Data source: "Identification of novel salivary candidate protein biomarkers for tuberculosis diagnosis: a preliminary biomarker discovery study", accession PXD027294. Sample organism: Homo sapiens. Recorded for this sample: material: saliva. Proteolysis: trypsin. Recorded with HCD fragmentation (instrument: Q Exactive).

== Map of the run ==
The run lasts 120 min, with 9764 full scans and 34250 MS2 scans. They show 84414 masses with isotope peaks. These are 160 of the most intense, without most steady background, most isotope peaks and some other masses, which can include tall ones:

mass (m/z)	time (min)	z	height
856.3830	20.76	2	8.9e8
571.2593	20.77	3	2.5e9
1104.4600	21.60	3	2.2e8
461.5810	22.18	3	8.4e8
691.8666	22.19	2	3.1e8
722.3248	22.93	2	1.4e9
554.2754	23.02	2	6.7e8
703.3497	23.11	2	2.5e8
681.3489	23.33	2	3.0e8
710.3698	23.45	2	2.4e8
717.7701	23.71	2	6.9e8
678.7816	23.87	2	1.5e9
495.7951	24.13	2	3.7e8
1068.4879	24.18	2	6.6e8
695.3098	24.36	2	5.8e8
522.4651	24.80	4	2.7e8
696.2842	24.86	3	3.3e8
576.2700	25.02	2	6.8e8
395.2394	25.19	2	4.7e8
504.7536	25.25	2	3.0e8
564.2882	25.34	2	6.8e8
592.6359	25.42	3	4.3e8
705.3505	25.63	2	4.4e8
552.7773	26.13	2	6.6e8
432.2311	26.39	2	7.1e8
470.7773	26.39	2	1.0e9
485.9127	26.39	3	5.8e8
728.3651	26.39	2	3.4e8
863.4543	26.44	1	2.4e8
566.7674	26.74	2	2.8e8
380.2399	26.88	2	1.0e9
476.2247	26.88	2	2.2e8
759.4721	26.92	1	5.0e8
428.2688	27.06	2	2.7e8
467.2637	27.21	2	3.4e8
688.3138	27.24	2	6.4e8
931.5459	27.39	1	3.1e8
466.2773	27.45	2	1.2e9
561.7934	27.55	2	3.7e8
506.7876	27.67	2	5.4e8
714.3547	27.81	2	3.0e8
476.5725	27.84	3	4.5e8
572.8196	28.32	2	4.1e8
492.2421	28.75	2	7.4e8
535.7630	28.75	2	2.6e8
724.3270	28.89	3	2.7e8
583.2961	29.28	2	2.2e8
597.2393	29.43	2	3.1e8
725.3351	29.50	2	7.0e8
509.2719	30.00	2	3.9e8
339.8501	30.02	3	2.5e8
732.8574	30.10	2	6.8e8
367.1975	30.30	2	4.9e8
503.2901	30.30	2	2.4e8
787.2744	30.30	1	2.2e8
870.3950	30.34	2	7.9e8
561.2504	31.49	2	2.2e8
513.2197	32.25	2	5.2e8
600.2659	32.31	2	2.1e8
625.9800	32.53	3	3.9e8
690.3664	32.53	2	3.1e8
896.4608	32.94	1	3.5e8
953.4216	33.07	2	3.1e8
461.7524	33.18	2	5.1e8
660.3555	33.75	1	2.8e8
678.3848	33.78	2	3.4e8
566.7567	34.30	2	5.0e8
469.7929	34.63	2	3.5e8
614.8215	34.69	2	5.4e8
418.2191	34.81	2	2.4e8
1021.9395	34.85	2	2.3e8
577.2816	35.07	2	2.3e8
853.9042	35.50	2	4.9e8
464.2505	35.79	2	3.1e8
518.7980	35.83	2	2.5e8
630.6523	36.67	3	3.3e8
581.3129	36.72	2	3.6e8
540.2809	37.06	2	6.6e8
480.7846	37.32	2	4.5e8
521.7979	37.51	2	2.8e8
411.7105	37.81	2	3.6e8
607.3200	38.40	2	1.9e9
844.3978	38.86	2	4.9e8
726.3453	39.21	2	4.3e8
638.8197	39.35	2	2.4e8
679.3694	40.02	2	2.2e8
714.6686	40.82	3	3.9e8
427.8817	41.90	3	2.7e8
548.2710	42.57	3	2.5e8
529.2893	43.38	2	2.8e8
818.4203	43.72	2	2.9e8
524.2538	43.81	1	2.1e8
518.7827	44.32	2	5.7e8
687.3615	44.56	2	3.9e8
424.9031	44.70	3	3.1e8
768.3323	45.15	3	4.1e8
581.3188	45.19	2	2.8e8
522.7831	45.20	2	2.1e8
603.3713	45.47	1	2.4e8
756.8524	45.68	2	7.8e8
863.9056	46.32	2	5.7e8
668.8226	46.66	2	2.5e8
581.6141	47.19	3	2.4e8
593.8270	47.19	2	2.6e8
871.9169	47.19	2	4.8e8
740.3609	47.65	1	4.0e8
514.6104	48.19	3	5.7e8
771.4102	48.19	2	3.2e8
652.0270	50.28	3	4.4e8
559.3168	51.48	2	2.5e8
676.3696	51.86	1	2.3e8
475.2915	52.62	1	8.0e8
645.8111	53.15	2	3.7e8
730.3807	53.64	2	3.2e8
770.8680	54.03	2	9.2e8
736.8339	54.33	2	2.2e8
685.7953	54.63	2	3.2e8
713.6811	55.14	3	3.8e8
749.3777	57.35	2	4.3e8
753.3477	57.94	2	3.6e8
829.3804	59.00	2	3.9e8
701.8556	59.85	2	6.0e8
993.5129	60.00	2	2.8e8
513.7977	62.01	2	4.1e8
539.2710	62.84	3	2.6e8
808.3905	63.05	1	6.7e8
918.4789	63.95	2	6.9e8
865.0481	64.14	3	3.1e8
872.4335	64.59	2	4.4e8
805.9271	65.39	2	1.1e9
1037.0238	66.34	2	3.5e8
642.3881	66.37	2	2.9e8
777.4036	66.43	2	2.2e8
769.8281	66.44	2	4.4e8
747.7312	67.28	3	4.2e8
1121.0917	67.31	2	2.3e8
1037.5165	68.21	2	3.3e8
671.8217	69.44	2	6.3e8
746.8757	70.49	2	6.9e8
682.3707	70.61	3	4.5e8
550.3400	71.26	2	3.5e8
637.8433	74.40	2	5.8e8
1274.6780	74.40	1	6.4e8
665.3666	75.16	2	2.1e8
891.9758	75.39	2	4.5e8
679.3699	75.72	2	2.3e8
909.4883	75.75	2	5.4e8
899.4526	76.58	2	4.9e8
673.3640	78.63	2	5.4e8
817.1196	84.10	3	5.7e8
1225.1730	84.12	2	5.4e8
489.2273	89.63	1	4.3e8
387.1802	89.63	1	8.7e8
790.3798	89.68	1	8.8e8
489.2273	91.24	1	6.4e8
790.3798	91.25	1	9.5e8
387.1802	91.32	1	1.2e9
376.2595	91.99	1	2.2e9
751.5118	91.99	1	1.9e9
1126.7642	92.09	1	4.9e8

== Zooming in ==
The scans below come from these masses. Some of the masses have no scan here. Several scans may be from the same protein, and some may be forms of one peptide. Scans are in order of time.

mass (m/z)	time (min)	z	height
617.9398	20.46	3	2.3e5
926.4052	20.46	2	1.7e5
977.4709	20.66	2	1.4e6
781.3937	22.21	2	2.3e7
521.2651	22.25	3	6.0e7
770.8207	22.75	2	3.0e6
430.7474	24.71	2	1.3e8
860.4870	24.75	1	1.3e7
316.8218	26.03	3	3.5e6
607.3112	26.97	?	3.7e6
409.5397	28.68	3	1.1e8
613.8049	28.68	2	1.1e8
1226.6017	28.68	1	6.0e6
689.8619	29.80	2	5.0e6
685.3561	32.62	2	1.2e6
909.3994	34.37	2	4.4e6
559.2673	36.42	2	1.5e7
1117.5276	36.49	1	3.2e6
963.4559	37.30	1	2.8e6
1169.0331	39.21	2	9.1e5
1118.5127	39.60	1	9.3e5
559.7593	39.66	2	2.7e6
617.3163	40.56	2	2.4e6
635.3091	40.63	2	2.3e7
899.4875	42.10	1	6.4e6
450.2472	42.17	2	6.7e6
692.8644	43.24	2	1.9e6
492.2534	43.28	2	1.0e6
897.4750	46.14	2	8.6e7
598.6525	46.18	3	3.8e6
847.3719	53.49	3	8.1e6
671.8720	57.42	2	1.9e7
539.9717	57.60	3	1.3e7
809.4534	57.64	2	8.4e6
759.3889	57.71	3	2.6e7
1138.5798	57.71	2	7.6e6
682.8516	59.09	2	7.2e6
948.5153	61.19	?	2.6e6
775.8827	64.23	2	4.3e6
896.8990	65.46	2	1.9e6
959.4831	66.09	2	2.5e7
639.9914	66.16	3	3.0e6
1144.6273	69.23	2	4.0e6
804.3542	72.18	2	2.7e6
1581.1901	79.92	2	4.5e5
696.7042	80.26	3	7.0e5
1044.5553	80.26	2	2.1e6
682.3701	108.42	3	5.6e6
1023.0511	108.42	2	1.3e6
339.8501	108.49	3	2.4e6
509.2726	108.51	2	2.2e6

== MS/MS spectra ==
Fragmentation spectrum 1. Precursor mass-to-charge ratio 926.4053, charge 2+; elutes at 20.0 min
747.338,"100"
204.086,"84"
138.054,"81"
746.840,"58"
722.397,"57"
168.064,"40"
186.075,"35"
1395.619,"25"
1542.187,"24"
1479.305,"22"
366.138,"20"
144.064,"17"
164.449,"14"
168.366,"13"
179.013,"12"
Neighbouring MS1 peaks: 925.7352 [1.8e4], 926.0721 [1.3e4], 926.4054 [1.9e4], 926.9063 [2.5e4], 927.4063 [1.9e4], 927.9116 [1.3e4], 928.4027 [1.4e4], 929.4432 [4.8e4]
Call: QC(+57.02)APPQQC(+57.02)C(+57.02)PPPQQR, 60%
Protein: Small proline-rich protein 5 (SPRR5, A0A1B0GTR4), if the peptide is right
Peak labels: 722.397: y6; 746.840: y12++; 747.338: y12++ isotope; 1395.619: y11

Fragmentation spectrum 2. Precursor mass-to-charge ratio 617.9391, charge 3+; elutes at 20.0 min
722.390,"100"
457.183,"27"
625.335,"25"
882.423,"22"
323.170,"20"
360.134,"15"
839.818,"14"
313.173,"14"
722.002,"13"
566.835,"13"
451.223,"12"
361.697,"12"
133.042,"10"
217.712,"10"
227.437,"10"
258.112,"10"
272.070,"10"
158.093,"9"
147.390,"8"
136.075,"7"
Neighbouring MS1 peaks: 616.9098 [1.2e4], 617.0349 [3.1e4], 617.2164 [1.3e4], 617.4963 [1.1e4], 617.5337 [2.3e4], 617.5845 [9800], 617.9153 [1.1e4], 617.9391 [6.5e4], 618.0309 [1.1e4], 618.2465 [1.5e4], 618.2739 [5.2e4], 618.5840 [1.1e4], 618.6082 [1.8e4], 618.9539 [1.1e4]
Call: QC(+57.02)APPQQC(+57.02)C(+57.02)PPPQQR, 90%
Protein: Small proline-rich protein 5 (SPRR5, A0A1B0GTR4)
Peak labels: 133.042: Imm-C(cam); 158.093: y1-NH3; 272.070: b2-NH3; 313.173: y5++; 323.170: int PPQ; 360.134: b3; 361.697: y6++; 457.183: b4; 625.335: y5; 722.390: y6; 882.423: y7

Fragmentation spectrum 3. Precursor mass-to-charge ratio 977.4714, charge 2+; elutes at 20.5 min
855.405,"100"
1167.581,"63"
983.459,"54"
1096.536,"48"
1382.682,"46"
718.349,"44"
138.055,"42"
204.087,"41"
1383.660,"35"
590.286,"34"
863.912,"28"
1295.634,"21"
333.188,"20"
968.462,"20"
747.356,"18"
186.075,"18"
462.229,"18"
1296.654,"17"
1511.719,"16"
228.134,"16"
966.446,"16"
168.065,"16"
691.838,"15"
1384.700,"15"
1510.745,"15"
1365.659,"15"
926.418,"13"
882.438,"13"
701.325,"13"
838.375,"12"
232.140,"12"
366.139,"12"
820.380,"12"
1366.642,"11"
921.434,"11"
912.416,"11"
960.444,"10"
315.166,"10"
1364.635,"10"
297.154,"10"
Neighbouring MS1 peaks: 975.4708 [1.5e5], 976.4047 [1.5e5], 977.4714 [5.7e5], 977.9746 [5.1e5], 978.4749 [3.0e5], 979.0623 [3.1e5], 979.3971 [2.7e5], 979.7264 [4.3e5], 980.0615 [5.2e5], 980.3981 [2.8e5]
Call: LNSEQSQALQHQQETGR, 99%
Protein: Envoplakin (EVPL, Q92817)
Peak labels: 228.134: b2; 232.140: y2; 297.154: b3-H2O; 315.166: b3; 333.188: y3; 462.229: y4; 590.286: y5; 691.838: y12++; 701.325: y6-NH3; 718.349: y6; 747.356: y13-NH3++; 820.380: y14++; 838.375: y7-NH3; 855.405: y7; 863.912: y15++; 912.416: y16-NH3++; 966.446: y8-NH3; 968.462: p-H2O++; 983.459: y8; 1096.536: y9; 1167.581: y10; 1295.634: y11; 1364.635: b12; 1365.659: y12-NH3; 1382.682: y12; 1510.745: y13

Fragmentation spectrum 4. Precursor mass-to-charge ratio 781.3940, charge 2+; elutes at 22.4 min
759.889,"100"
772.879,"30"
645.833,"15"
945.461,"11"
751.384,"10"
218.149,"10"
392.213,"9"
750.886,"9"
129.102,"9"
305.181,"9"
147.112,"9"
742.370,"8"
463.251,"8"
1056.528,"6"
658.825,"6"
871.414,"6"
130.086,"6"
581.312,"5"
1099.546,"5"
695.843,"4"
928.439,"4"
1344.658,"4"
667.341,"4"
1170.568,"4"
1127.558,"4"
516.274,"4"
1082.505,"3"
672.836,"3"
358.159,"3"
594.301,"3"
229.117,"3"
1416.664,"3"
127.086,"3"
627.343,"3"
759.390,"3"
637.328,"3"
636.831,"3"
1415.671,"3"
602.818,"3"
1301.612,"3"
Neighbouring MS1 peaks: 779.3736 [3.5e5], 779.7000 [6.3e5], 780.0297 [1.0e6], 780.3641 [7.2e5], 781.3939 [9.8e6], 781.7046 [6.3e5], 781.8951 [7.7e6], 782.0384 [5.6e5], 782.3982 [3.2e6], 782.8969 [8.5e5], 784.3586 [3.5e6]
Call: LDELRDEGK(+43.01)ASSAK, 90%
Protein: Albumin (ALB, P02768)
Peak labels: 129.102: y1-H2O; 130.086: y1-NH3; 147.112: y1; 218.149: y2; 229.117: b2; 305.181: y3; 358.159: b3; 392.213: y4; 463.251: y5; 594.301: y11-NH3++; 602.818: y11++; 627.343: b5; 658.825: y12-NH3++; 667.341: y12++; 742.370: b6; 772.879: p-NH3++; 871.414: b7; 928.439: b8; 1082.505: b9-NH3; 1099.546: b9; 1170.568: b10; 1415.671: b13; 1416.664: b13 isotope

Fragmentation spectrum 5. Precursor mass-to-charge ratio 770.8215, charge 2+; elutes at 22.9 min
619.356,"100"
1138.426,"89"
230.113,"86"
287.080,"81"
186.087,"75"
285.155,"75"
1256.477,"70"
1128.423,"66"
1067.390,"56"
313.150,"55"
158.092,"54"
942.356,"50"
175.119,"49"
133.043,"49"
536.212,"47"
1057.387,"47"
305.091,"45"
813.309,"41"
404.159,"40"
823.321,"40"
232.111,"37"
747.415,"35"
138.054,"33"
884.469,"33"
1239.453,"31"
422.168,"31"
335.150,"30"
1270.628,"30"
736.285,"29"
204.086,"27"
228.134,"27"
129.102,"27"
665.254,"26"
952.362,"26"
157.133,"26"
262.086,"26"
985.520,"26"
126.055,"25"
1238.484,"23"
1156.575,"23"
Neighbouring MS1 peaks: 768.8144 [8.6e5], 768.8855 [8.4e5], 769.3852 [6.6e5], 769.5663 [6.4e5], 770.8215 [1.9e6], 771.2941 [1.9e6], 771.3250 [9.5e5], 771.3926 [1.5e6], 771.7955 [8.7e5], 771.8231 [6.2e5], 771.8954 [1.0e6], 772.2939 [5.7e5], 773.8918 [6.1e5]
Call: NAVQADEGEYEC(+57.02)R, 99%
Protein: Nectin-4 (NECTIN4, Q96NY8)
Peak labels: 133.043: Imm-C(cam); 158.092: a2; 175.119: y1; 186.087: b2; 285.155: b3; 335.150: y2; 813.309: y6; 942.356: y7; 1057.387: y8; 1128.423: y9; 1238.484: y10-H2O; 1239.453: y10-NH3; 1256.477: y10

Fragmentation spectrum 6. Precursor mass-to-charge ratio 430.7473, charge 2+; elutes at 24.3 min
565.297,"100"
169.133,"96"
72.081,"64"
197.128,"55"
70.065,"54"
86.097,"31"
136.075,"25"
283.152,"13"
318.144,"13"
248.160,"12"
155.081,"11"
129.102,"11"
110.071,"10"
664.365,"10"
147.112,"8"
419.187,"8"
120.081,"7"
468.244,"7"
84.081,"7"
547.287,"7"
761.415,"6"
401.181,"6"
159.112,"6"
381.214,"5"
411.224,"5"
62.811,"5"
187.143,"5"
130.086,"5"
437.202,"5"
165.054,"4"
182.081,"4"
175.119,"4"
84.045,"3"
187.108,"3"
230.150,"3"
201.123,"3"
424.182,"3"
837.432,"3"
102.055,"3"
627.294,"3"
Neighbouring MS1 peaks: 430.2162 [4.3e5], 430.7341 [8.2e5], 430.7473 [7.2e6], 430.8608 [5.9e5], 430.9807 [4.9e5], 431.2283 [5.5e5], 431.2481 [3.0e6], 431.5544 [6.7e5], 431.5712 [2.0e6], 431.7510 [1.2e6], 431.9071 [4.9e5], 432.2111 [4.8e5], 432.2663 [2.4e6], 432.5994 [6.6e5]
Call: VPVPGYTK, 99%
Protein: Small proline-rich protein 3 (SPRR3, Q9UBC9)
Peak labels: 70.065: Imm-P; 72.081: Imm-V; 84.081: Imm-K-NH3; 129.102: y1-H2O; 130.086: y1-NH3; 136.075: Imm-Y; 147.112: y1; 155.081: int PG; 169.133: a2; 197.128: b2; 230.150: y2-H2O; 248.160: y2; 283.152: y5++; 318.144: int PGY; 381.214: y7++; 411.224: y3; 468.244: y4; 547.287: y5-H2O; 565.297: y5; 664.365: y6; 761.415: y7

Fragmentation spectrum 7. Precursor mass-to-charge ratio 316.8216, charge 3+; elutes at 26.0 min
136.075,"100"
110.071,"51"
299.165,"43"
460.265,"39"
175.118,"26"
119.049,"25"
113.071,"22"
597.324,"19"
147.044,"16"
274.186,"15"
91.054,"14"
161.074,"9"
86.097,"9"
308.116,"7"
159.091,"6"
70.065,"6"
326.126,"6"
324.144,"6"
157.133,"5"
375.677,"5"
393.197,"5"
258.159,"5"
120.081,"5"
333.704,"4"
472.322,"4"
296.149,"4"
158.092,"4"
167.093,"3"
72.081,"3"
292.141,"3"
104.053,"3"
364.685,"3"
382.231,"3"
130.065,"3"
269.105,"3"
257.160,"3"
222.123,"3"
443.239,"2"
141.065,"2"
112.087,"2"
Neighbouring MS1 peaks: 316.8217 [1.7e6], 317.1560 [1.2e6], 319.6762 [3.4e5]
Call: YGMHWVR, 99%
Protein: Immunoglobulin heavy variable 3-30-5 (IGHV3-30-5, P0DP03) (or a close relative)
Peak labels: 72.081: Imm-V; 104.053: Imm-M; 110.071: Imm-H; 112.087: Imm-R-NH3; 136.075: Imm-Y; 158.092: y1-NH3; 159.091: Imm-W; 175.118: y1; 222.123: y3-NH3++; 257.160: y2-NH3; 269.105: int MH; 274.186: y2; 296.149: int HW-CO; 299.165: y4++; 324.144: int HW; 326.126: int GMH; 364.685: y5++; 393.197: y6++; 443.239: y3-NH3; 460.265: y3; 597.324: y4

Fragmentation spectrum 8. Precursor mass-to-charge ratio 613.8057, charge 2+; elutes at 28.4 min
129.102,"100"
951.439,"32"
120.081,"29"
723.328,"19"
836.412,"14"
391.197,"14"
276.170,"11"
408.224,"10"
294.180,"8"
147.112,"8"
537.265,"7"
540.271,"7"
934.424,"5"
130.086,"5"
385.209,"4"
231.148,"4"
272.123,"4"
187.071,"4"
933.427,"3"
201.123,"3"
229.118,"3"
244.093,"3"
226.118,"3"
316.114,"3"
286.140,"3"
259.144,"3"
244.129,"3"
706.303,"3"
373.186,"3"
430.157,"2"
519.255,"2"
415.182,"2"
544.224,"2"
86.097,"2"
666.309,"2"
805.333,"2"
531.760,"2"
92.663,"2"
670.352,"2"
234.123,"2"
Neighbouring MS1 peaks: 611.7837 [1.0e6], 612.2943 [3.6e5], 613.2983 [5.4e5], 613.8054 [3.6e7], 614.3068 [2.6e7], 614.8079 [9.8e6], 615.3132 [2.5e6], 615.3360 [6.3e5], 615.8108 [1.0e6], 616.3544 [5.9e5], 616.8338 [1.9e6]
Call: FKDLGEENFK, 99%
Protein: Albumin (ALB, P02768)
Peak labels: 86.097: Imm-L/I; 120.081: Imm-F; 129.102: y1-H2O; 130.086: y1-NH3; 147.112: y1; 187.071: int GE; 201.123: int DL-CO; 229.118: int DL; 244.093: int EN; 244.129: int KD; 259.144: b2-NH3; 276.170: b2; 286.140: int DLG; 294.180: y2; 316.114: int GEE; 373.186: b3-H2O; 391.197: b3; 408.224: y3; 415.182: int DLGE; 430.157: int GEEN; 519.255: y4-H2O; 531.760: y9-NH3++; 537.265: y4; 540.271: y9++; 666.309: y5; 706.303: y6-NH3; 723.328: y6; 836.412: y7; 933.427: b8; 951.439: y8

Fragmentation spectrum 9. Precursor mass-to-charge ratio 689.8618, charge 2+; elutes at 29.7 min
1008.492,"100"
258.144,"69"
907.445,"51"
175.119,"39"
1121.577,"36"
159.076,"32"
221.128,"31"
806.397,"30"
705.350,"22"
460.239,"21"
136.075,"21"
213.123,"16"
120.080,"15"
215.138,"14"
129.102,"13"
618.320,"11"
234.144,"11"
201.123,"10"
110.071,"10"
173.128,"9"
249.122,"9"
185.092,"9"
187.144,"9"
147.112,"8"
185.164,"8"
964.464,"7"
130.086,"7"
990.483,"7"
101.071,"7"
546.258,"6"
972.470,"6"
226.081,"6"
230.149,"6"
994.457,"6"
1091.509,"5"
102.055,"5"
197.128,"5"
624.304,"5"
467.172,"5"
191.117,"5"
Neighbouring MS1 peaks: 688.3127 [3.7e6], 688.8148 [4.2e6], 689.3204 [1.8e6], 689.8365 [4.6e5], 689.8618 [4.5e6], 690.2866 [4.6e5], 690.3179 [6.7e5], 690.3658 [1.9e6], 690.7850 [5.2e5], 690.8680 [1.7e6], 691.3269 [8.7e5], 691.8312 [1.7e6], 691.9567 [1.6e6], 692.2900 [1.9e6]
Call: TGVITTTSSQLDR, 99%
Protein: Desmocollin-2 (DSC2, Q02487)
Peak labels: 101.071: Imm-Q; 159.076: b2; 175.119: y1; 187.144: int IT-CO; 197.128: int IT-H2O; 215.138: int IT; 230.149: a3; 258.144: b3; 618.320: y5; 705.350: y6; 806.397: y7; 907.445: y8; 990.483: y9-H2O; 1008.492: y9; 1121.577: y10

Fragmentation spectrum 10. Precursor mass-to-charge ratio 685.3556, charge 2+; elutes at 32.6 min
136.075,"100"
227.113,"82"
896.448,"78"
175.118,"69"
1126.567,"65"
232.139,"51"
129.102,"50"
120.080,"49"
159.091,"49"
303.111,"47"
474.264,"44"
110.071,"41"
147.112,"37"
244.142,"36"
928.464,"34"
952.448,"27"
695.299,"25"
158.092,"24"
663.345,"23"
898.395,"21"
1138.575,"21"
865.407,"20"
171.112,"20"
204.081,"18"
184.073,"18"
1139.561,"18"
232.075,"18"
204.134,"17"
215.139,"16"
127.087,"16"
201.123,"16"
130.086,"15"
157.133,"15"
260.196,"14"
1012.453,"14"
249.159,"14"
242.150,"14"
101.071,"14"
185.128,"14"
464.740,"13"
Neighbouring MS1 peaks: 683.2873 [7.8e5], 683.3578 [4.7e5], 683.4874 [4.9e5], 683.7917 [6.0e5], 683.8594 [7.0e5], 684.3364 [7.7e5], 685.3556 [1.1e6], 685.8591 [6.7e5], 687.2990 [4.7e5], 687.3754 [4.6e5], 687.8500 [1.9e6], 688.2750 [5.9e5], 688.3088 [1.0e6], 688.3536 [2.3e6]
Call: SRPTPLEDLEGR, 80%
Protein: Envoplakin (EVPL, Q92817), if the peptide is right
Peak labels: 158.092: y1-NH3; 175.118: y1; 227.113: b2-NH3; 232.139: y2; 244.142: b2; 464.740: y8++; 474.264: y4; 896.448: b8; 928.464: y8; 1126.567: y10; 1138.575: b10

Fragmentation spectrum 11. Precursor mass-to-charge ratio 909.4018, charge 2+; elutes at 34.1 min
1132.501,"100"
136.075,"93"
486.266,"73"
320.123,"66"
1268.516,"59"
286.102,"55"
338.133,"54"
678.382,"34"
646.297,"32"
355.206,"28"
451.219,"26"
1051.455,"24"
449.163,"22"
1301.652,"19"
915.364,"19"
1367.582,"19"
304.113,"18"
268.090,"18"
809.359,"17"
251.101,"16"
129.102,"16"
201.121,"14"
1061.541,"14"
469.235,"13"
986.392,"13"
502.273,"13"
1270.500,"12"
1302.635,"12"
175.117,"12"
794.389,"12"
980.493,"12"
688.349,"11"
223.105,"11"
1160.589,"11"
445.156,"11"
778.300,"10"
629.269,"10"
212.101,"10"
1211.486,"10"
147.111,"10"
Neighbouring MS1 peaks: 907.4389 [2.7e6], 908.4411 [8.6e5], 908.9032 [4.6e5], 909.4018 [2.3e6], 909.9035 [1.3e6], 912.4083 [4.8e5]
Call: SSYLVGC(+57.02)GNAYC(+57.02)PNQK, 99%
Protein: Cysteine-rich secretory protein 3 (CRISP3, P54108)
Peak labels: 129.102: y1-H2O; 136.075: Imm-Y; 147.111: y1; 212.101: int PN; 223.105: int SY-CO; 251.101: int SY; 320.123: b3-H2O; 338.133: b3; 451.219: b4; 469.235: y4-NH3; 486.266: y4; 629.269: y5-NH3; 646.297: y5; 809.359: y6; 1051.455: y9; 1211.486: y10; 1268.516: y11; 1367.582: y12

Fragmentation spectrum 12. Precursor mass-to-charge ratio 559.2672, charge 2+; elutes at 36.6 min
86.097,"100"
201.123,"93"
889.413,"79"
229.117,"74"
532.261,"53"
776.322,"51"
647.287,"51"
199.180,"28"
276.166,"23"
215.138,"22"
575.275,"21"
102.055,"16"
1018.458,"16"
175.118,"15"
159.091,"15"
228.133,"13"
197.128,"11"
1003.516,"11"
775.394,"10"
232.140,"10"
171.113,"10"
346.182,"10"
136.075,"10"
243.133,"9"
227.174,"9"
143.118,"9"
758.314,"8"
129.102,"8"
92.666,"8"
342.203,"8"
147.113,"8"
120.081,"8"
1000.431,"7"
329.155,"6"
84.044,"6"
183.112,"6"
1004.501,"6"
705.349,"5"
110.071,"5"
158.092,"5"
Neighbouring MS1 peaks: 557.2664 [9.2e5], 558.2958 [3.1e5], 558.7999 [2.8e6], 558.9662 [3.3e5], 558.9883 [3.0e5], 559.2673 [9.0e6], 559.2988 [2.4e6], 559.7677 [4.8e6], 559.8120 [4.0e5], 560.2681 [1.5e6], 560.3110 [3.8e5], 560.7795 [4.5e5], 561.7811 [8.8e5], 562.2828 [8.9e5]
Call: VELEDWNGR, 99%
Protein: Fibrinogen gamma chain (FGG, P02679)
Peak labels: 84.044: Imm-E-H2O; 86.097: Imm-L/I; 102.055: Imm-E; 158.092: y1-NH3; 159.091: Imm-W; 175.118: y1; 201.123: a2; 215.138: int EL-CO; 229.117: b2; 232.140: y2; 243.133: int EL; 329.155: y3-NH3; 342.203: b3; 346.182: y3; 532.261: y4; 647.287: y5; 758.314: y6-H2O; 776.322: y6; 889.413: y7; 1018.458: y8

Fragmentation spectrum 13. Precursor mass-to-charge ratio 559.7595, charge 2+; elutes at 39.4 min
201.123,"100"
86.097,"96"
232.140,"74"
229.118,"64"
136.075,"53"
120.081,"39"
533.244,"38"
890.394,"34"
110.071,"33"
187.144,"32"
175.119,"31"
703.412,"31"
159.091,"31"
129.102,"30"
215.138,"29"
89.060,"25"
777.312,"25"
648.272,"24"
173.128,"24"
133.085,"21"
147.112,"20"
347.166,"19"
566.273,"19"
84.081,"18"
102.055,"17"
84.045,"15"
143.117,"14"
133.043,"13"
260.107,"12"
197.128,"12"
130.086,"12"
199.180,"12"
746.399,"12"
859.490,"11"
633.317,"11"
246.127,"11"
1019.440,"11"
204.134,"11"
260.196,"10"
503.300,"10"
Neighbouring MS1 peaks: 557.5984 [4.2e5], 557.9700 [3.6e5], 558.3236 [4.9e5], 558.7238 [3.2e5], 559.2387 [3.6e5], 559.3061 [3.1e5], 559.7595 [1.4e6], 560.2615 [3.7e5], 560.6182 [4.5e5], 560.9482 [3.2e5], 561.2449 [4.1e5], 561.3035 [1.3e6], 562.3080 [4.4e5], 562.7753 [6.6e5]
Relative to scan 12, the neutral mass is about 0.98 Da heavier. Shared peaks include scan 12's b2, y1 and y2. Moved by the same mass: scan 12's y3 to 347.166, y4 to 533.244, y5 to 648.272, y6 to 777.312, y7 to 890.394.
Call: VELEDWN(+0.98)GR, 99%
Protein: Fibrinogen gamma chain (FGG, P02679)
Peak labels: 84.045: Imm-E-H2O; 86.097: Imm-L/I; 102.055: Imm-E; 159.091: Imm-W; 175.119: y1; 201.123: a2; 229.118: b2; 232.140: y2; 347.166: y3; 533.244: y4; 648.272: y5; 777.312: y6; 890.394: y7; 1019.440: y8

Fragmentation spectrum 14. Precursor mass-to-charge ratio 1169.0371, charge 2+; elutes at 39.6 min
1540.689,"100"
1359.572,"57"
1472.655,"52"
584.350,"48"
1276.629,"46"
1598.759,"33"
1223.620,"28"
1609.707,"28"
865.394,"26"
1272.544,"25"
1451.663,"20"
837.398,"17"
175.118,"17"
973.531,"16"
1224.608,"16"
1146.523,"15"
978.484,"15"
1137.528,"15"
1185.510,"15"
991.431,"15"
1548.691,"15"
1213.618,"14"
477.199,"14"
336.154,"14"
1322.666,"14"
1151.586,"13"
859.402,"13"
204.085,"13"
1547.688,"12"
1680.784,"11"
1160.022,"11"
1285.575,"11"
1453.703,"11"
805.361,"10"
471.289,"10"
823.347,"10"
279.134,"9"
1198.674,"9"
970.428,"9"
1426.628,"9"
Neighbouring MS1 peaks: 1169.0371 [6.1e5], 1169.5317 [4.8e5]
Call: LLEGEDAHLSSSQFS(+27.99)SGSQSSR, 5% / LLEGEDAHLSSSQFSSGSQS(+27.99)SR, 5% / LLEGEDAHLSSSQFSSGSQSS(+27.99)R, 5% / LLEGEDAHLSSSQFSS(+27.99)GSQSSR, 5%
Localization is not certain.
Protein: Keratin, type I cytoskeletal 14 (KRT14, P02533) (or a close relative), a common contaminant, if the peptide is right
Peak labels, taking the likeliest candidate: 175.118: y1; 805.361: y15++; 823.347: y8; 865.394: b8; 970.428: y9; 978.484: b9; 991.431: y19++; 1160.022: p-H2O++; 1185.510: y11; 1272.544: y12; 1359.572: y13; 1472.655: y14; 1609.707: y15; 1680.784: y16

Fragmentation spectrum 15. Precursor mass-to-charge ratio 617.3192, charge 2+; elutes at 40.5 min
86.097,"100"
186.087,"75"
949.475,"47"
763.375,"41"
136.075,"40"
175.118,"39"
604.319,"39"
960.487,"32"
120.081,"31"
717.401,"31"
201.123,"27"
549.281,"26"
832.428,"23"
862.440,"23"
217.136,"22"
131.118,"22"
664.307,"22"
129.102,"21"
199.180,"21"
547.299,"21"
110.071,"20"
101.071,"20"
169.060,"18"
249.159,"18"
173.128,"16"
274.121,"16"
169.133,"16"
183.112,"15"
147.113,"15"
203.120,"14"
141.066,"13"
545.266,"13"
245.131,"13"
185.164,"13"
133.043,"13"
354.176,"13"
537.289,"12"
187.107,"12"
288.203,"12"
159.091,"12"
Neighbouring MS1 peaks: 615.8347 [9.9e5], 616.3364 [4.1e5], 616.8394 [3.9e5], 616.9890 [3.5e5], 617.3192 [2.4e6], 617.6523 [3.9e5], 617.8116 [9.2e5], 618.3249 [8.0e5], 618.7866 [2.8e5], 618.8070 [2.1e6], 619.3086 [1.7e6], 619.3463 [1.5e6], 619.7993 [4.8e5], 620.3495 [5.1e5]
Call: ANVSVVDLTC(+57.02)R, 99%
Protein: Glyceraldehyde-3-phosphate dehydrogenase (GAPDH, P04406)
Peak labels: 86.097: Imm-L/I; 133.043: Imm-C(cam); 169.060: b2-NH3; 175.118: y1; 186.087: b2; 187.107: int VS; 354.176: b4-H2O; 549.281: y4; 664.307: y5; 763.375: y6; 862.440: y7; 949.475: y8

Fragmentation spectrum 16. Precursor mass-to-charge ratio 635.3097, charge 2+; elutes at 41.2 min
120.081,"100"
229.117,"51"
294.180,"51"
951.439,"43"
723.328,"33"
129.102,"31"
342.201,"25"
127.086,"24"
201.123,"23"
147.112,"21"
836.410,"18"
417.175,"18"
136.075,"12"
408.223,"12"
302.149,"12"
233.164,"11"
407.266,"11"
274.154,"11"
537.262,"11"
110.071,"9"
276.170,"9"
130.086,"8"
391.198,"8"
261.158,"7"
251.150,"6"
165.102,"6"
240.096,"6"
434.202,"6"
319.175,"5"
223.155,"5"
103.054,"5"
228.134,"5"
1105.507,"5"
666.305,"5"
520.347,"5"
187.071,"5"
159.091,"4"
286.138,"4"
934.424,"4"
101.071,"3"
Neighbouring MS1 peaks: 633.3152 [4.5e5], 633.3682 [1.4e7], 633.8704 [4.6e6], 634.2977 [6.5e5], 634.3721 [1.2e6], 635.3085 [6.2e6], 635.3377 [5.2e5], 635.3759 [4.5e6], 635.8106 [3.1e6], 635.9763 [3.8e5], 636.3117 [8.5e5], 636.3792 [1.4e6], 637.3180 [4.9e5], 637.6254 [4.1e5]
Compared with scan 8, the neutral mass is about 43.01 Da heavier. The peaks in common include scan 8's y1, y2, y3, y4, y5, y6, y7 and y8. Moved by the same mass: scan 8's b2 to 319.175, b3 to 434.202.
Call: FK(+43.01)DLGEENFK, 70% / (+43.01)-FKDLGEENFK, 20%
Localization is not certain.
Protein: Albumin (ALB, P02768)
Peak labels, taking the likeliest candidate: 120.081: Imm-F; 129.102: y1-H2O; 130.086: y1-NH3; 147.112: y1; 187.071: int GE; 201.123: int DL-CO; 229.117: int DL; 276.170: y2-H2O; 286.138: int DLG; 294.180: y2; 302.149: b2-NH3; 319.175: b2; 391.198: y3-NH3; 408.223: y3; 417.175: b3-NH3; 434.202: b3; 537.262: y4; 666.305: y5; 723.328: y6; 836.410: y7; 951.439: y8

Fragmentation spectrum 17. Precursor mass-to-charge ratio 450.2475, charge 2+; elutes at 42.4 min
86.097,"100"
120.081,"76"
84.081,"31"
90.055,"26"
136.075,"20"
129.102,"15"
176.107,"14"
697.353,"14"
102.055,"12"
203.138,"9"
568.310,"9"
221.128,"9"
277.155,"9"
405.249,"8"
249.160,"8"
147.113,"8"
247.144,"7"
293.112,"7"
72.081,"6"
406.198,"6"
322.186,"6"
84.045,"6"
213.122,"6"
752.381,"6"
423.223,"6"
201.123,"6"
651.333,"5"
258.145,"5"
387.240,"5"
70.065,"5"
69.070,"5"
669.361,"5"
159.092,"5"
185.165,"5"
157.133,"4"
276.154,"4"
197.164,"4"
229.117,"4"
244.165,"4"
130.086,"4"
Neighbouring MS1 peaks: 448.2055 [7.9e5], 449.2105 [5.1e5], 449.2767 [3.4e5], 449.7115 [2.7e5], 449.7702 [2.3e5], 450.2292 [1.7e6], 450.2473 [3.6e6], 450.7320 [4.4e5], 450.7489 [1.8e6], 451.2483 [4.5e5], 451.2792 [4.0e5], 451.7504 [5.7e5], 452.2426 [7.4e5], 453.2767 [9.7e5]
Call: KYLYEIA, 95%
Protein: Albumin (ALB, P02768)
Peak labels: 84.045: Imm-E-H2O; 84.081: Imm-K-NH3; 86.097: Imm-L/I; 90.055: y1; 102.055: Imm-E; 136.075: Imm-Y; 203.138: y2; 387.240: b3-H2O; 405.249: b3; 406.198: int LYE; 568.310: b4; 669.361: a5; 697.353: b5

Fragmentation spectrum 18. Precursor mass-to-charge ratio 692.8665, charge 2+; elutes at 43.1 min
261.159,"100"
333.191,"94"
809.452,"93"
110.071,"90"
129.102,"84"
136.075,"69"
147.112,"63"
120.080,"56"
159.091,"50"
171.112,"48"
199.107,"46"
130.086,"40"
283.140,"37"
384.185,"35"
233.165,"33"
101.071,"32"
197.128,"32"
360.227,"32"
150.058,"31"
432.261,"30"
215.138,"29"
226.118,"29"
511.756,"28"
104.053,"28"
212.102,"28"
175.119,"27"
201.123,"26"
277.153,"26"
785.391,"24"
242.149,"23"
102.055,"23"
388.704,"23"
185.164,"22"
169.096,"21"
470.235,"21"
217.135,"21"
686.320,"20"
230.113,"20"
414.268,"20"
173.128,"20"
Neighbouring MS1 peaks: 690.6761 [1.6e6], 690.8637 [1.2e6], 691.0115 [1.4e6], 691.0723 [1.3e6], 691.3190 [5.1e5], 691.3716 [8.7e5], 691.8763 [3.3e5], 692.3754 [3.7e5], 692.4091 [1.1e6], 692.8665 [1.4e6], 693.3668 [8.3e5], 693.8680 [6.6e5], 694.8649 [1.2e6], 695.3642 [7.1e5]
Call: no peptide assigned

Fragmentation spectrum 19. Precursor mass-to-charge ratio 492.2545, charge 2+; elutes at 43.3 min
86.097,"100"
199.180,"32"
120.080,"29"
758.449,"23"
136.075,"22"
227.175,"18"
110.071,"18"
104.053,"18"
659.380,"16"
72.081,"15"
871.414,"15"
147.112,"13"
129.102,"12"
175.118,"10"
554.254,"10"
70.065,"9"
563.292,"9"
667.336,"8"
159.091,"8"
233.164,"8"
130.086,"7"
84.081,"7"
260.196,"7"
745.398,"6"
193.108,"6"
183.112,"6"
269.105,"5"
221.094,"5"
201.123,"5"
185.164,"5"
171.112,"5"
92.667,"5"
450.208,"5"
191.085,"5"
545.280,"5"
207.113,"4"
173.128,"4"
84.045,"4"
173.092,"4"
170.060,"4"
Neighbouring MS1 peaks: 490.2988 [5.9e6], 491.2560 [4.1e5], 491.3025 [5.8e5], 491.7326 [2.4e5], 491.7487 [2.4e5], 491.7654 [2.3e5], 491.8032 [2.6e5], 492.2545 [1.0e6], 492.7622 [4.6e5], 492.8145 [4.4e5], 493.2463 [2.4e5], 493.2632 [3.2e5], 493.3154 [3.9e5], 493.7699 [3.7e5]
Call: HTGPGILSMA, 55% / HTGPGLLSMA, 5%
I/L variants: identical fragment masses.
Protein: Peptidyl-prolyl cis-trans isomerase A (PPIA, P62937) (or a close relative), if the peptide is right
Peak labels, taking the likeliest candidate: 70.065: Imm-P; 86.097: Imm-L/I; 104.053: Imm-M; 110.071: Imm-H; 221.094: y2; 450.208: b5; 545.280: b6-H2O; 563.292: b6; 745.398: y8

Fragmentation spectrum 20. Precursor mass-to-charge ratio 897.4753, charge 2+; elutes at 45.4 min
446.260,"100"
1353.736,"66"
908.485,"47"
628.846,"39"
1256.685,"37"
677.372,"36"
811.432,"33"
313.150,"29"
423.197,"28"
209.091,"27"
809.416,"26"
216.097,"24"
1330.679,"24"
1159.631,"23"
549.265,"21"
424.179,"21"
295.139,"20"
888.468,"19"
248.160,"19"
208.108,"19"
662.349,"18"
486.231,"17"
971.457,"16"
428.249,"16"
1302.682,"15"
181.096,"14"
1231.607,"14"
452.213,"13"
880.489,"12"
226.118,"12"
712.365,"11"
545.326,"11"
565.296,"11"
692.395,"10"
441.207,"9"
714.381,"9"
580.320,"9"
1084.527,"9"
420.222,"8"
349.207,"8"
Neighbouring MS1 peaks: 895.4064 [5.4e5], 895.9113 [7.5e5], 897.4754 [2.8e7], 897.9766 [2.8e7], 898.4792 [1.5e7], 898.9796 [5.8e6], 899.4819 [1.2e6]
Call: QPSQPPPQEIFVPTTK, 99%
Protein: Small proline-rich protein 3 (SPRR3, Q9UBC9)
Peak labels: 208.108: b2-H2O; 209.091: b2-NH3; 216.097: int SQ; 226.118: b2; 248.160: y2; 295.139: b3-H2O; 313.150: b3; 349.207: y3; 420.222: int QPPP; 423.197: b4-H2O; 424.179: b4-NH3; 428.249: y4-H2O; 441.207: b4; 446.260: y4; 452.213: int PPQE; 545.326: y5; 549.265: int PPPQE; 565.296: int PPQEI; 580.320: y10++; 628.846: y11++; 662.349: int PPPQEI; 677.372: y12++; 692.395: y6; 712.365: int PPQEIF; 714.381: int PQEIFV; 888.468: p-H2O++; 971.457: b9-H2O; 1159.631: y10; 1231.607: b11-H2O; 1256.685: y11; 1330.679: b12-H2O; 1353.736: y12

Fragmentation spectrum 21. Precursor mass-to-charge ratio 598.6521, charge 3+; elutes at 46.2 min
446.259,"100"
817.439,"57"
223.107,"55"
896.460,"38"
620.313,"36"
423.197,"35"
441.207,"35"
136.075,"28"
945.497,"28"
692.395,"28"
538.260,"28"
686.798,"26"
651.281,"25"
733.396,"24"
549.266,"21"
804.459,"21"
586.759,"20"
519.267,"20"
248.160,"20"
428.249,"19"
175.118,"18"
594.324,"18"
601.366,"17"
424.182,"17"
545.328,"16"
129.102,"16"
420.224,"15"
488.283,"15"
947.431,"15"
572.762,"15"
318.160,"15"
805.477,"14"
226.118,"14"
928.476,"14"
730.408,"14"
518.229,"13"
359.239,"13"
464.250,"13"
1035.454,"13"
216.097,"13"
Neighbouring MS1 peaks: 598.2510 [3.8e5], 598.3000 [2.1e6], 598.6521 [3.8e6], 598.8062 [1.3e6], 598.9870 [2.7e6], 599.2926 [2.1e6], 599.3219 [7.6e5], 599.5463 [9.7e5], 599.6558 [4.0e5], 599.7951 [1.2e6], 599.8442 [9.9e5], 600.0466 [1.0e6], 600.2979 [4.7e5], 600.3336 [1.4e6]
The same neutral mass as scan 20, in a different charge state. The peaks in common include scan 20's b2, b4, y2, y4, y5 and y6.
Call: QPSQPPPQEIFVPTTK, 99%
Protein: Small proline-rich protein 3 (SPRR3, Q9UBC9)
Peak labels: 129.102: y1-H2O; 226.118: b2; 248.160: y2; 420.224: int QPPP; 423.197: b4-H2O; 424.182: b4-NH3; 428.249: y4-H2O; 441.207: b4; 446.259: y4; 538.260: b5; 545.328: y5; 549.266: int PPPQE; 692.395: y6; 805.477: y7

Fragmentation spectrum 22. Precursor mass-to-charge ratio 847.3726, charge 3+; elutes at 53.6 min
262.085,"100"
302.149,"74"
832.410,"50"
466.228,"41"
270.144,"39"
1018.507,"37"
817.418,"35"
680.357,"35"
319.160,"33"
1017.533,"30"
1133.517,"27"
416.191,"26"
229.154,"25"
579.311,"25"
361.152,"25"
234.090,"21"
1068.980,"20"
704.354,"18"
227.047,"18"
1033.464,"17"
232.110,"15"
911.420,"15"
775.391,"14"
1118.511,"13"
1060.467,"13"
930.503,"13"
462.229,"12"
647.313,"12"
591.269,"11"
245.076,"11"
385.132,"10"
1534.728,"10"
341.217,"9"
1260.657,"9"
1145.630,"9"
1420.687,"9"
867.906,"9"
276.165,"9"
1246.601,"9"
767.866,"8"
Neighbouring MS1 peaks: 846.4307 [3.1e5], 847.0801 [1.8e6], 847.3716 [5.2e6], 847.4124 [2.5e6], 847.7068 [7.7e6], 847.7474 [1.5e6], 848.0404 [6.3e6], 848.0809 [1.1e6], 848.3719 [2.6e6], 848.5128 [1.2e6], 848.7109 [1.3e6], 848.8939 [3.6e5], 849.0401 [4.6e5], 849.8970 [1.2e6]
Call: no confident match

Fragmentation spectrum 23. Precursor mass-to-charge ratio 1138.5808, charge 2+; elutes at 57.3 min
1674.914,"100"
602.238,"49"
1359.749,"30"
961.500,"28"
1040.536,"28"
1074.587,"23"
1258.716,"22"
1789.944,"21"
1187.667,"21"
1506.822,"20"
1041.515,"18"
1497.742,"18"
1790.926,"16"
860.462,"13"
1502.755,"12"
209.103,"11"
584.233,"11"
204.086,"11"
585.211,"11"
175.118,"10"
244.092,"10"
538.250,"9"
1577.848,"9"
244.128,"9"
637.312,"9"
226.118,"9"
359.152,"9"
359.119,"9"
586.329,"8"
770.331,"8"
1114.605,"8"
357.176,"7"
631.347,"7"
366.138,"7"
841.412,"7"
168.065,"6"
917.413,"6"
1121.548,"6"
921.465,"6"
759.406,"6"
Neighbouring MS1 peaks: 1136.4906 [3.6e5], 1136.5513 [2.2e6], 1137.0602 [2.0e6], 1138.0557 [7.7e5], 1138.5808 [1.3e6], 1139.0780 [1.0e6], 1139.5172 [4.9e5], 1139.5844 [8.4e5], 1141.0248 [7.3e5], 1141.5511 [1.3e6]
Call: NEDKDPAFTALLTTQTQVQR, 99%
Protein: Cysteine-rich secretory protein 3 (CRISP3, P54108)
Peak labels: 175.118: y1; 244.092: b2; 244.128: int DK; 359.119: b3; 584.233: b5-H2O; 585.211: b5-NH3; 602.238: b5; 631.347: y5; 759.406: y6; 770.331: b7; 860.462: y7; 961.500: y8; 1074.587: y9; 1187.667: y10; 1258.716: y11; 1359.749: y12; 1506.822: y13; 1577.848: y14; 1674.914: y15; 1789.944: y16

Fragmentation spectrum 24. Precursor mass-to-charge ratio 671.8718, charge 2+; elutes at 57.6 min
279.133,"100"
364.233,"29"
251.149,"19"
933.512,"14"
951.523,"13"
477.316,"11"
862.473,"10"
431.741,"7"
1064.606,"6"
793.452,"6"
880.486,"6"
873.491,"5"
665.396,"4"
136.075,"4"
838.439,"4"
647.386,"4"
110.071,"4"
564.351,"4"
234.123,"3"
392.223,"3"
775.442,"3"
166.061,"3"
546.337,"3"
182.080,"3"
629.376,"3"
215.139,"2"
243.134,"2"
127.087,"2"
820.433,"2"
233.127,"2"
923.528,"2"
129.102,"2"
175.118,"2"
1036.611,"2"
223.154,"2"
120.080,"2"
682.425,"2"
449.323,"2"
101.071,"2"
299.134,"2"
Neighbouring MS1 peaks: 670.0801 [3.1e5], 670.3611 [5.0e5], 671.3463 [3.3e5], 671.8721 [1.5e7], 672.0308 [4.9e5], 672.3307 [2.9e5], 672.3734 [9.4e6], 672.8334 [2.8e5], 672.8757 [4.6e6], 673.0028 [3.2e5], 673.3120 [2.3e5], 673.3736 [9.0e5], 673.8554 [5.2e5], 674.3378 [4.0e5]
Call: IHLISTQSAIPY, 99%
Protein: Fibrinogen gamma chain (FGG, P02679)
Peak labels: 101.071: Imm-Q; 110.071: Imm-H; 136.075: Imm-Y; 182.080: y1; 223.154: a2; 251.149: b2; 279.133: y2; 364.233: b3; 431.741: b8-H2O++; 449.323: a4; 477.316: b4; 546.337: b5-H2O; 564.351: b5; 647.386: b6-H2O; 665.396: b6; 775.442: b7-H2O; 793.452: b7; 862.473: b8-H2O; 880.486: b8; 923.528: a9; 933.512: b9-H2O; 951.523: b9; 1036.611: a10; 1064.606: b10

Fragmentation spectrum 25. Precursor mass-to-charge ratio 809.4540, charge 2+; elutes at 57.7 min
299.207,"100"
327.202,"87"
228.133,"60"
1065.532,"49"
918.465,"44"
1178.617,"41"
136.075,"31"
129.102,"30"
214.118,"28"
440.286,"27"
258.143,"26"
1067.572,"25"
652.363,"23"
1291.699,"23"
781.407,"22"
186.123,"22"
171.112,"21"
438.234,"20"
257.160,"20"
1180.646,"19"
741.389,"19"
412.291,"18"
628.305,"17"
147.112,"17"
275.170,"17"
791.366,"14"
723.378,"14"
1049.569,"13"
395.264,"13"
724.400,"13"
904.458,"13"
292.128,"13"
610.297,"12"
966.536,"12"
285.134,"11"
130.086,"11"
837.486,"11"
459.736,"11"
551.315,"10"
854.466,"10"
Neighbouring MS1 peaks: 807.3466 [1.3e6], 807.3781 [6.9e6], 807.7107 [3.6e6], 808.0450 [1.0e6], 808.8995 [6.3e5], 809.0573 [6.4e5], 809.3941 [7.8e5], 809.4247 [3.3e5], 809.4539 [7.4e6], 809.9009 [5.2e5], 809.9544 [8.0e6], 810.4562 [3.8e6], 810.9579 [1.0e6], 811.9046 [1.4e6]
Call: IGGVILFHETLYQK, 99%
Protein: Fructose-bisphosphate aldolase A (ALDOA, P04075) (or a close relative)
Peak labels: 129.102: y1-H2O; 130.086: y1-NH3; 136.075: Imm-Y; 147.112: y1; 171.112: b2; 214.118: int GGV; 228.133: b3; 257.160: y2-H2O; 258.143: y2-NH3; 275.170: y2; 285.134: int FH; 292.128: int YQ; 299.207: a4; 327.202: b4; 412.291: a5; 438.234: y3; 440.286: b5; 459.736: y7++; 551.315: y4; 652.363: y5; 724.400: y12++; 781.407: y6; 918.465: y7; 966.536: b9; 1049.569: b10-H2O; 1065.532: y8; 1178.617: y9; 1291.699: y10

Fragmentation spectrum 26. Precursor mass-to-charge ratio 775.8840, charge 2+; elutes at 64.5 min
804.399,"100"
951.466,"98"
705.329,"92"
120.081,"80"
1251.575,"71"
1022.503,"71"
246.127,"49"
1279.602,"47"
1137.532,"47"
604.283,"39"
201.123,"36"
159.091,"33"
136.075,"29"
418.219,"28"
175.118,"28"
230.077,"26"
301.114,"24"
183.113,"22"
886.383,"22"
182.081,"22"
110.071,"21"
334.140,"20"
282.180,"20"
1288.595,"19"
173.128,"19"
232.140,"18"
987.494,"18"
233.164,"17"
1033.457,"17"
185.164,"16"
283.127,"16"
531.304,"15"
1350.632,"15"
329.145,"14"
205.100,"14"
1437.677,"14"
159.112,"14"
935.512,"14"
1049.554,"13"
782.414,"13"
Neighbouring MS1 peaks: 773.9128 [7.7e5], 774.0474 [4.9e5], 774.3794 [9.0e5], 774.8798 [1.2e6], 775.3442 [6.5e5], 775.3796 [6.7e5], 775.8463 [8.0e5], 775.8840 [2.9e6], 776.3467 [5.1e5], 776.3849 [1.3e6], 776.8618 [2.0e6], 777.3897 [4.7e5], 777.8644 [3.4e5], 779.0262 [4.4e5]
Call: LSVNDAFVTGEWGR, 99%
Protein: Peroxiredoxin-5, mitochondrial (PRDX5, P30044)
Peak labels: 120.081: Imm-F; 159.091: Imm-W; 173.128: a2; 175.118: y1; 183.113: b2-H2O; 201.123: b2; 230.077: int ND; 232.140: y2; 282.180: b3-H2O; 301.114: int NDA; 329.145: int VND; 334.140: int DAF; 418.219: y3; 604.283: y5; 705.329: y6; 804.399: y7; 951.466: y8; 1022.503: y9; 1137.532: y10; 1251.575: y11; 1350.632: y12; 1437.677: y13

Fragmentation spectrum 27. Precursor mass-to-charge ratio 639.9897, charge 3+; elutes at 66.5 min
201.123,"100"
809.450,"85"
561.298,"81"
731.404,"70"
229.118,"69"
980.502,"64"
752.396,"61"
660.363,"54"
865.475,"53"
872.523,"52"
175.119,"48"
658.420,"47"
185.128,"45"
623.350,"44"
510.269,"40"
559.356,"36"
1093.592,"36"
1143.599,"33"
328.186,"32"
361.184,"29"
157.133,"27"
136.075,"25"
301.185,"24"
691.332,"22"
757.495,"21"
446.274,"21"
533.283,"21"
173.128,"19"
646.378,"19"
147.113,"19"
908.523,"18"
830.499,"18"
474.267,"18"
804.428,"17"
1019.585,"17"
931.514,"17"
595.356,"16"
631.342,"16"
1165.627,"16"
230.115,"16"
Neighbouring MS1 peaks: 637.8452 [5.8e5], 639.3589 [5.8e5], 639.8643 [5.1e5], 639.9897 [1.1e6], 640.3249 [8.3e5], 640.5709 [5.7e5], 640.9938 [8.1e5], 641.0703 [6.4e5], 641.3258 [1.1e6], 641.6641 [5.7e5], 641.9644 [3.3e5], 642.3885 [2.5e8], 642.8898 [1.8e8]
Call: DIVMTQSPDSLAVSLGER, 99%
Protein: Immunoglobulin kappa variable 4-1 (IGKV4-1, P06312)
Peak labels: 175.119: y1; 201.123: a2; 229.118: b2; 328.186: b3; 361.184: y3; 474.267: y4; 561.298: y5; 660.363: y6; 731.404: y7; 931.514: y9; 1143.599: y11

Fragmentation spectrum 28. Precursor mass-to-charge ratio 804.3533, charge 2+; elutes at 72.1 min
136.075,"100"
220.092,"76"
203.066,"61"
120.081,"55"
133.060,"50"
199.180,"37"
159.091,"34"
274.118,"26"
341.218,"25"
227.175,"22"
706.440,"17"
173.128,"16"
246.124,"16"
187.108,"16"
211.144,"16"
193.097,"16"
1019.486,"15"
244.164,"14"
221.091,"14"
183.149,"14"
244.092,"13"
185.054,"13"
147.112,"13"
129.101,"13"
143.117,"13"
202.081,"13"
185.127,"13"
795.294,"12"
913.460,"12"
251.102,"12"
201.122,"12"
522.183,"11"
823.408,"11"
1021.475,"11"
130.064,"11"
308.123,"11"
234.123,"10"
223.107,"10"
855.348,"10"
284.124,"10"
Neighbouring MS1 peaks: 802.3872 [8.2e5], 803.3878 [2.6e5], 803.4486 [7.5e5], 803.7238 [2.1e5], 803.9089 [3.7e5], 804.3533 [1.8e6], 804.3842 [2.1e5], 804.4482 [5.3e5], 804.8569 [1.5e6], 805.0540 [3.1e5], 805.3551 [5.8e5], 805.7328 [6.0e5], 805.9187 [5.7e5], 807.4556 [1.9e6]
Call: LISWYDNEFGYSN, 75%
Protein: Glyceraldehyde-3-phosphate dehydrogenase (GAPDH, P04406), if the peptide is right
Peak labels: 120.081: Imm-F; 133.060: y1; 136.075: Imm-Y; 159.091: Imm-W; 173.128: int IS-CO; 193.097: int GY-CO; 199.180: a2; 201.122: int IS; 202.081: y2-H2O; 203.066: y2-NH3; 220.092: y2; 221.091: int GY; 223.107: int YS-CO; 227.175: b2; 244.092: int NE; 246.124: int SW-CO; 251.102: int YS; 274.118: int SW; 308.123: int GYS; 522.183: int YDNE; 1021.475: b8

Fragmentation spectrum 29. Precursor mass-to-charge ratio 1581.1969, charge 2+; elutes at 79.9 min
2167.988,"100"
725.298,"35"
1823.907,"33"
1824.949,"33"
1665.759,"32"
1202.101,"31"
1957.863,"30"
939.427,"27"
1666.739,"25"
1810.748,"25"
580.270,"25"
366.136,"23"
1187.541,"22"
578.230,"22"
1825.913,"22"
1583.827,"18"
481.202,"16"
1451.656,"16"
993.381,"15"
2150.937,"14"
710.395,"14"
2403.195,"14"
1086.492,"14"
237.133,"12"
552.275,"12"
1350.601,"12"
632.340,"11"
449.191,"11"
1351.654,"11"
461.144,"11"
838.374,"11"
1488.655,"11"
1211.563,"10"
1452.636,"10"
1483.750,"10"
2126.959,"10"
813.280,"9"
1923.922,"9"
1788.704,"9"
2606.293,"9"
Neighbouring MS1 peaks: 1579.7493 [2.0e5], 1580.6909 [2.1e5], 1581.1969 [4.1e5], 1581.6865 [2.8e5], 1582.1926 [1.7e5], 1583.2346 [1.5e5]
Call: IEDENDNYPIFTEETYTFTIFENC(+57.02)R as its M+1 isotope, 99%
Protein: Desmocollin-2 (DSC2, Q02487)
Peak labels: 449.191: y3; 578.230: y4; 725.298: y5; 813.280: b7-NH3; 838.374: y6; 939.427: y7; 993.381: b8; 1086.492: y8; 1187.541: y9; 1350.601: y10; 1451.656: y11; 1810.748: b15; 1957.863: y15; 2150.937: y17-NH3; 2167.988: y17

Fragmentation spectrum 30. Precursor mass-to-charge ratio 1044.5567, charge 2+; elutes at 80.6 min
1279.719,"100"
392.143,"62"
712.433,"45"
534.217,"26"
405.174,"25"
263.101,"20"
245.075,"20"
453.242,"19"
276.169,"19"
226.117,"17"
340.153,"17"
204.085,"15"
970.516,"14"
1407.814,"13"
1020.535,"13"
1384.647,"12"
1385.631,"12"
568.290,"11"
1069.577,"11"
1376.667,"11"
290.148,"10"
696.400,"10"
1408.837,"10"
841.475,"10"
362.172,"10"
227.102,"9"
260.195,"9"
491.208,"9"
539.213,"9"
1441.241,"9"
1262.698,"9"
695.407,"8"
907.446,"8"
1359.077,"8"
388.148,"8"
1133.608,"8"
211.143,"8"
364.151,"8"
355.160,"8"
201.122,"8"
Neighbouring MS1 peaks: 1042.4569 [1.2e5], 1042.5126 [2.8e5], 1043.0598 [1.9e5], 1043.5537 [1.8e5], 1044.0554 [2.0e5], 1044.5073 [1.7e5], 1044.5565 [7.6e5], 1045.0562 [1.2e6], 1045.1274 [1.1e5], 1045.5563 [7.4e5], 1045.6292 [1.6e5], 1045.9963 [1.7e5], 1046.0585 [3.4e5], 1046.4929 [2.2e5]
Call: (+43.01)-VFDEFKPLVEEPQNLIK, 85%
Protein: Albumin (ALB, P02768)
Peak labels: 211.143: int PL; 226.117: int PQ; 227.102: int EP; 245.075: int DE; 260.195: y2; 263.101: int FD; 276.169: int FK; 290.148: b2; 355.160: int EPQ; 392.143: int FDE; 405.174: b3; 453.242: int PQNL; 534.217: b4; 539.213: int FDEF; 695.407: y6-NH3; 712.433: y6; 841.475: y7; 970.516: y8; 1069.577: y9; 1262.698: y11-NH3; 1279.719: y11; 1376.667: b11; 1407.814: y12

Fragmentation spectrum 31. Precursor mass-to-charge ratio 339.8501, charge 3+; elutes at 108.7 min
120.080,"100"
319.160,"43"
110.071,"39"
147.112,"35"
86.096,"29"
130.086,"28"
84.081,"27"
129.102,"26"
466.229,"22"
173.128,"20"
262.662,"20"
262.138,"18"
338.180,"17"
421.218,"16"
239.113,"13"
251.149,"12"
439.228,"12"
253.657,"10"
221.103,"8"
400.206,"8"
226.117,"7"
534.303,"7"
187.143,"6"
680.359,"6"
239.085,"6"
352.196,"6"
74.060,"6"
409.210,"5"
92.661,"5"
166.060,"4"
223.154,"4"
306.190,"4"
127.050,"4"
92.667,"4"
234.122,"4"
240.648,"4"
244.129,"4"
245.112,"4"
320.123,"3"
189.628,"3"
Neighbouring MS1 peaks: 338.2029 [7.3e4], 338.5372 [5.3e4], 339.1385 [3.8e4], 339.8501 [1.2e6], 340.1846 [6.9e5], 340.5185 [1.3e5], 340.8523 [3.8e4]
Call: SLHTLFGDK, 99%
Protein: Albumin (ALB, P02768)
Peak labels: 74.060: y1++; 84.081: Imm-K-NH3; 86.096: Imm-L/I; 110.071: Imm-H; 120.080: Imm-F; 129.102: y1-H2O; 130.086: y1-NH3; 147.112: y1; 173.128: a2; 221.103: int HT-H2O; 223.154: int LH-CO; 239.113: int HT; 244.129: y2-H2O; 245.112: y2-NH3; 251.149: int LH; 262.138: y2; 319.160: y3; 320.123: int FGD; 338.180: b3; 352.196: int LHT; 400.206: y7-H2O++; 409.210: y7++; 421.218: b4-H2O; 439.228: b4; 466.229: y4; 534.303: b5-H2O; 680.359: y6

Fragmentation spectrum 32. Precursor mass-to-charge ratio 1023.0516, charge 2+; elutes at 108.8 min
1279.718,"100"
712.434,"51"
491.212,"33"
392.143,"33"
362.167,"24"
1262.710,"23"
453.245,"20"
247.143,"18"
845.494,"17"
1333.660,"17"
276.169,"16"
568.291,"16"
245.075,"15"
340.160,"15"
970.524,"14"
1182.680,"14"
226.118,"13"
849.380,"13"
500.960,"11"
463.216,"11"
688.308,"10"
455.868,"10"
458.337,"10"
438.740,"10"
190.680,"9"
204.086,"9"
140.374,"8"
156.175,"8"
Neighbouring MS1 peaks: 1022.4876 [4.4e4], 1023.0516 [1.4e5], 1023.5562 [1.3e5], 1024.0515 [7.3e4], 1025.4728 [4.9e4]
Relative to scan 30, this peptide measures about 43.01 Da lighter. The peaks in common include that scan's y6, y8 and y11. Moved by the same mass: that scan's b2 to 247.143, b3 to 362.167, b4 to 491.212, b11 to 1333.660.
Call: VFDEFKPLVEEPQNLIK, 90%
Protein: Albumin (ALB, P02768)
Peak labels: 226.118: int PQ; 245.075: int DE; 247.143: b2; 276.169: int FK; 340.160: int PQN; 362.167: b3; 392.143: int FDE; 453.245: int PQNL; 463.216: a4; 491.212: b4; 568.291: int PLVEE; 712.434: y6; 970.524: y8; 1182.680: y10; 1262.710: y11-NH3; 1279.718: y11; 1333.660: b11

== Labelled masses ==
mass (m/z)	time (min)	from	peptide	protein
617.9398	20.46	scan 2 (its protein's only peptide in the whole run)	QC(+57.02)APPQQC(+57.02)C(+57.02)PPPQQR	SPRR5 (rests on one peptide)
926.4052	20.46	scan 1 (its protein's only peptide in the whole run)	QC(+57.02)APPQQC(+57.02)C(+57.02)PPPQQR (uncertain)	SPRR5, if the peptide is right (rests on one peptide)
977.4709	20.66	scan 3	LNSEQSQALQHQQETGR	EVPL
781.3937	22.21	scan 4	LDELRDEGK(+43.01)ASSAK	ALB
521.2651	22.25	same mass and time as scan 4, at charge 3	LDELRDEGK(+43.01)ASSAK	ALB
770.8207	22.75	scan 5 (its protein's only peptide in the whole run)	NAVQADEGEYEC(+57.02)R	NECTIN4 (rests on one peptide)
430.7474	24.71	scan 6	VPVPGYTK	SPRR3
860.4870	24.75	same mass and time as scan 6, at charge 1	VPVPGYTK	SPRR3
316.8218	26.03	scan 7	YGMHWVR	IGHV3-30-5 (or a close relative)
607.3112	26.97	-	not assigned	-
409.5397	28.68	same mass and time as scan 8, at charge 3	FKDLGEENFK	ALB
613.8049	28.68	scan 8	FKDLGEENFK	ALB
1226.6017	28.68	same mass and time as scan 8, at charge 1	FKDLGEENFK	ALB
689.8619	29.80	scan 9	TGVITTTSSQLDR	DSC2
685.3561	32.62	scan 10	SRPTPLEDLEGR (uncertain)	EVPL, if the peptide is right
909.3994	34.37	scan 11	SSYLVGC(+57.02)GNAYC(+57.02)PNQK	CRISP3
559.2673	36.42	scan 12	VELEDWNGR	FGG
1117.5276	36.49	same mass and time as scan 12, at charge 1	VELEDWNGR	FGG
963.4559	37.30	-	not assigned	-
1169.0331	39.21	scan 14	LLEGEDAHLSSSQFS(+27.99)SGSQSSR (only a guess)	KRT14 (or a close relative), a contaminant, if the peptide is right
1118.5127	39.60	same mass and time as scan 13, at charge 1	VELEDWN(+0.98)GR	FGG
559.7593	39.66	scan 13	VELEDWN(+0.98)GR	FGG
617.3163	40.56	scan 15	ANVSVVDLTC(+57.02)R	GAPDH
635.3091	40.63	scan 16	FK(+43.01)DLGEENFK (site uncertain)	ALB
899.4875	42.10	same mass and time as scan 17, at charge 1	KYLYEIA	ALB
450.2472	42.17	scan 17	KYLYEIA	ALB
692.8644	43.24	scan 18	not assigned	-
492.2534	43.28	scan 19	HTGPGILSMA (uncertain)	PPIA (or a close relative), if the peptide is right
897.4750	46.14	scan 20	QPSQPPPQEIFVPTTK	SPRR3
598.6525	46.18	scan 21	QPSQPPPQEIFVPTTK	SPRR3
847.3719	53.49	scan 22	not assigned	-
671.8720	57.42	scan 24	IHLISTQSAIPY	FGG
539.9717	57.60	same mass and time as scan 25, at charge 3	IGGVILFHETLYQK	ALDOA (or a close relative)
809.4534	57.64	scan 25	IGGVILFHETLYQK	ALDOA (or a close relative)
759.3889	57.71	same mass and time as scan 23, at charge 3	NEDKDPAFTALLTTQTQVQR	CRISP3
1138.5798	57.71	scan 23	NEDKDPAFTALLTTQTQVQR	CRISP3
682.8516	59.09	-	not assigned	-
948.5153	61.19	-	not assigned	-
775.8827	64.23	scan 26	LSVNDAFVTGEWGR	PRDX5
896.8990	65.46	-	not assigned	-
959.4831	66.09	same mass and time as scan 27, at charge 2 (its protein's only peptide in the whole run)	DIVMTQSPDSLAVSLGER	IGKV4-1 (rests on one peptide)
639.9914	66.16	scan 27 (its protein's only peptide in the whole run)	DIVMTQSPDSLAVSLGER	IGKV4-1 (rests on one peptide)
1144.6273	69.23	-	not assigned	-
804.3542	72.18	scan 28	LISWYDNEFGYSN (uncertain)	GAPDH, if the peptide is right
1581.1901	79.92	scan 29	IEDENDNYPIFTEETYTFTIFENC(+57.02)R as its M+1 isotope	DSC2
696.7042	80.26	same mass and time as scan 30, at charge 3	(+43.01)-VFDEFKPLVEEPQNLIK	ALB
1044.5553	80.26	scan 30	(+43.01)-VFDEFKPLVEEPQNLIK	ALB
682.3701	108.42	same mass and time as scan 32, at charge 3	VFDEFKPLVEEPQNLIK	ALB
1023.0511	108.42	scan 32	VFDEFKPLVEEPQNLIK	ALB
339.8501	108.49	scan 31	SLHTLFGDK	ALB
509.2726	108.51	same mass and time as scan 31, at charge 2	SLHTLFGDK	ALB

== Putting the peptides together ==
- Scans 4, 8, 16, 17, 30, 31 and 32: 5 peptides of Albumin (ALB, P02768). These scans cover residues 35-44, 89-97, 161-167, 206-219 and 397-413 of its 609 residues.
- Scans 6, 20 and 21: 2 peptides of Small proline-rich protein 3 (SPRR3, Q9UBC9). These scans cover residues 23-38 and 141-148 of its 169 residues.
- Scans 9 and 29: 2 peptides of Desmocollin-2 (DSC2, Q02487). These scans cover residues 233-257 and 301-313 of its 901 residues.
- Scans 11 and 23: 2 peptides of Cysteine-rich secretory protein 3 (CRISP3, P54108). These scans cover residues 21-40 and 146-161 of its 245 residues.
- Scans 12, 13 and 24: 2 peptides of Fibrinogen gamma chain (FGG, P02679). These scans cover residues 259-270 and 274-282 of its 453 residues.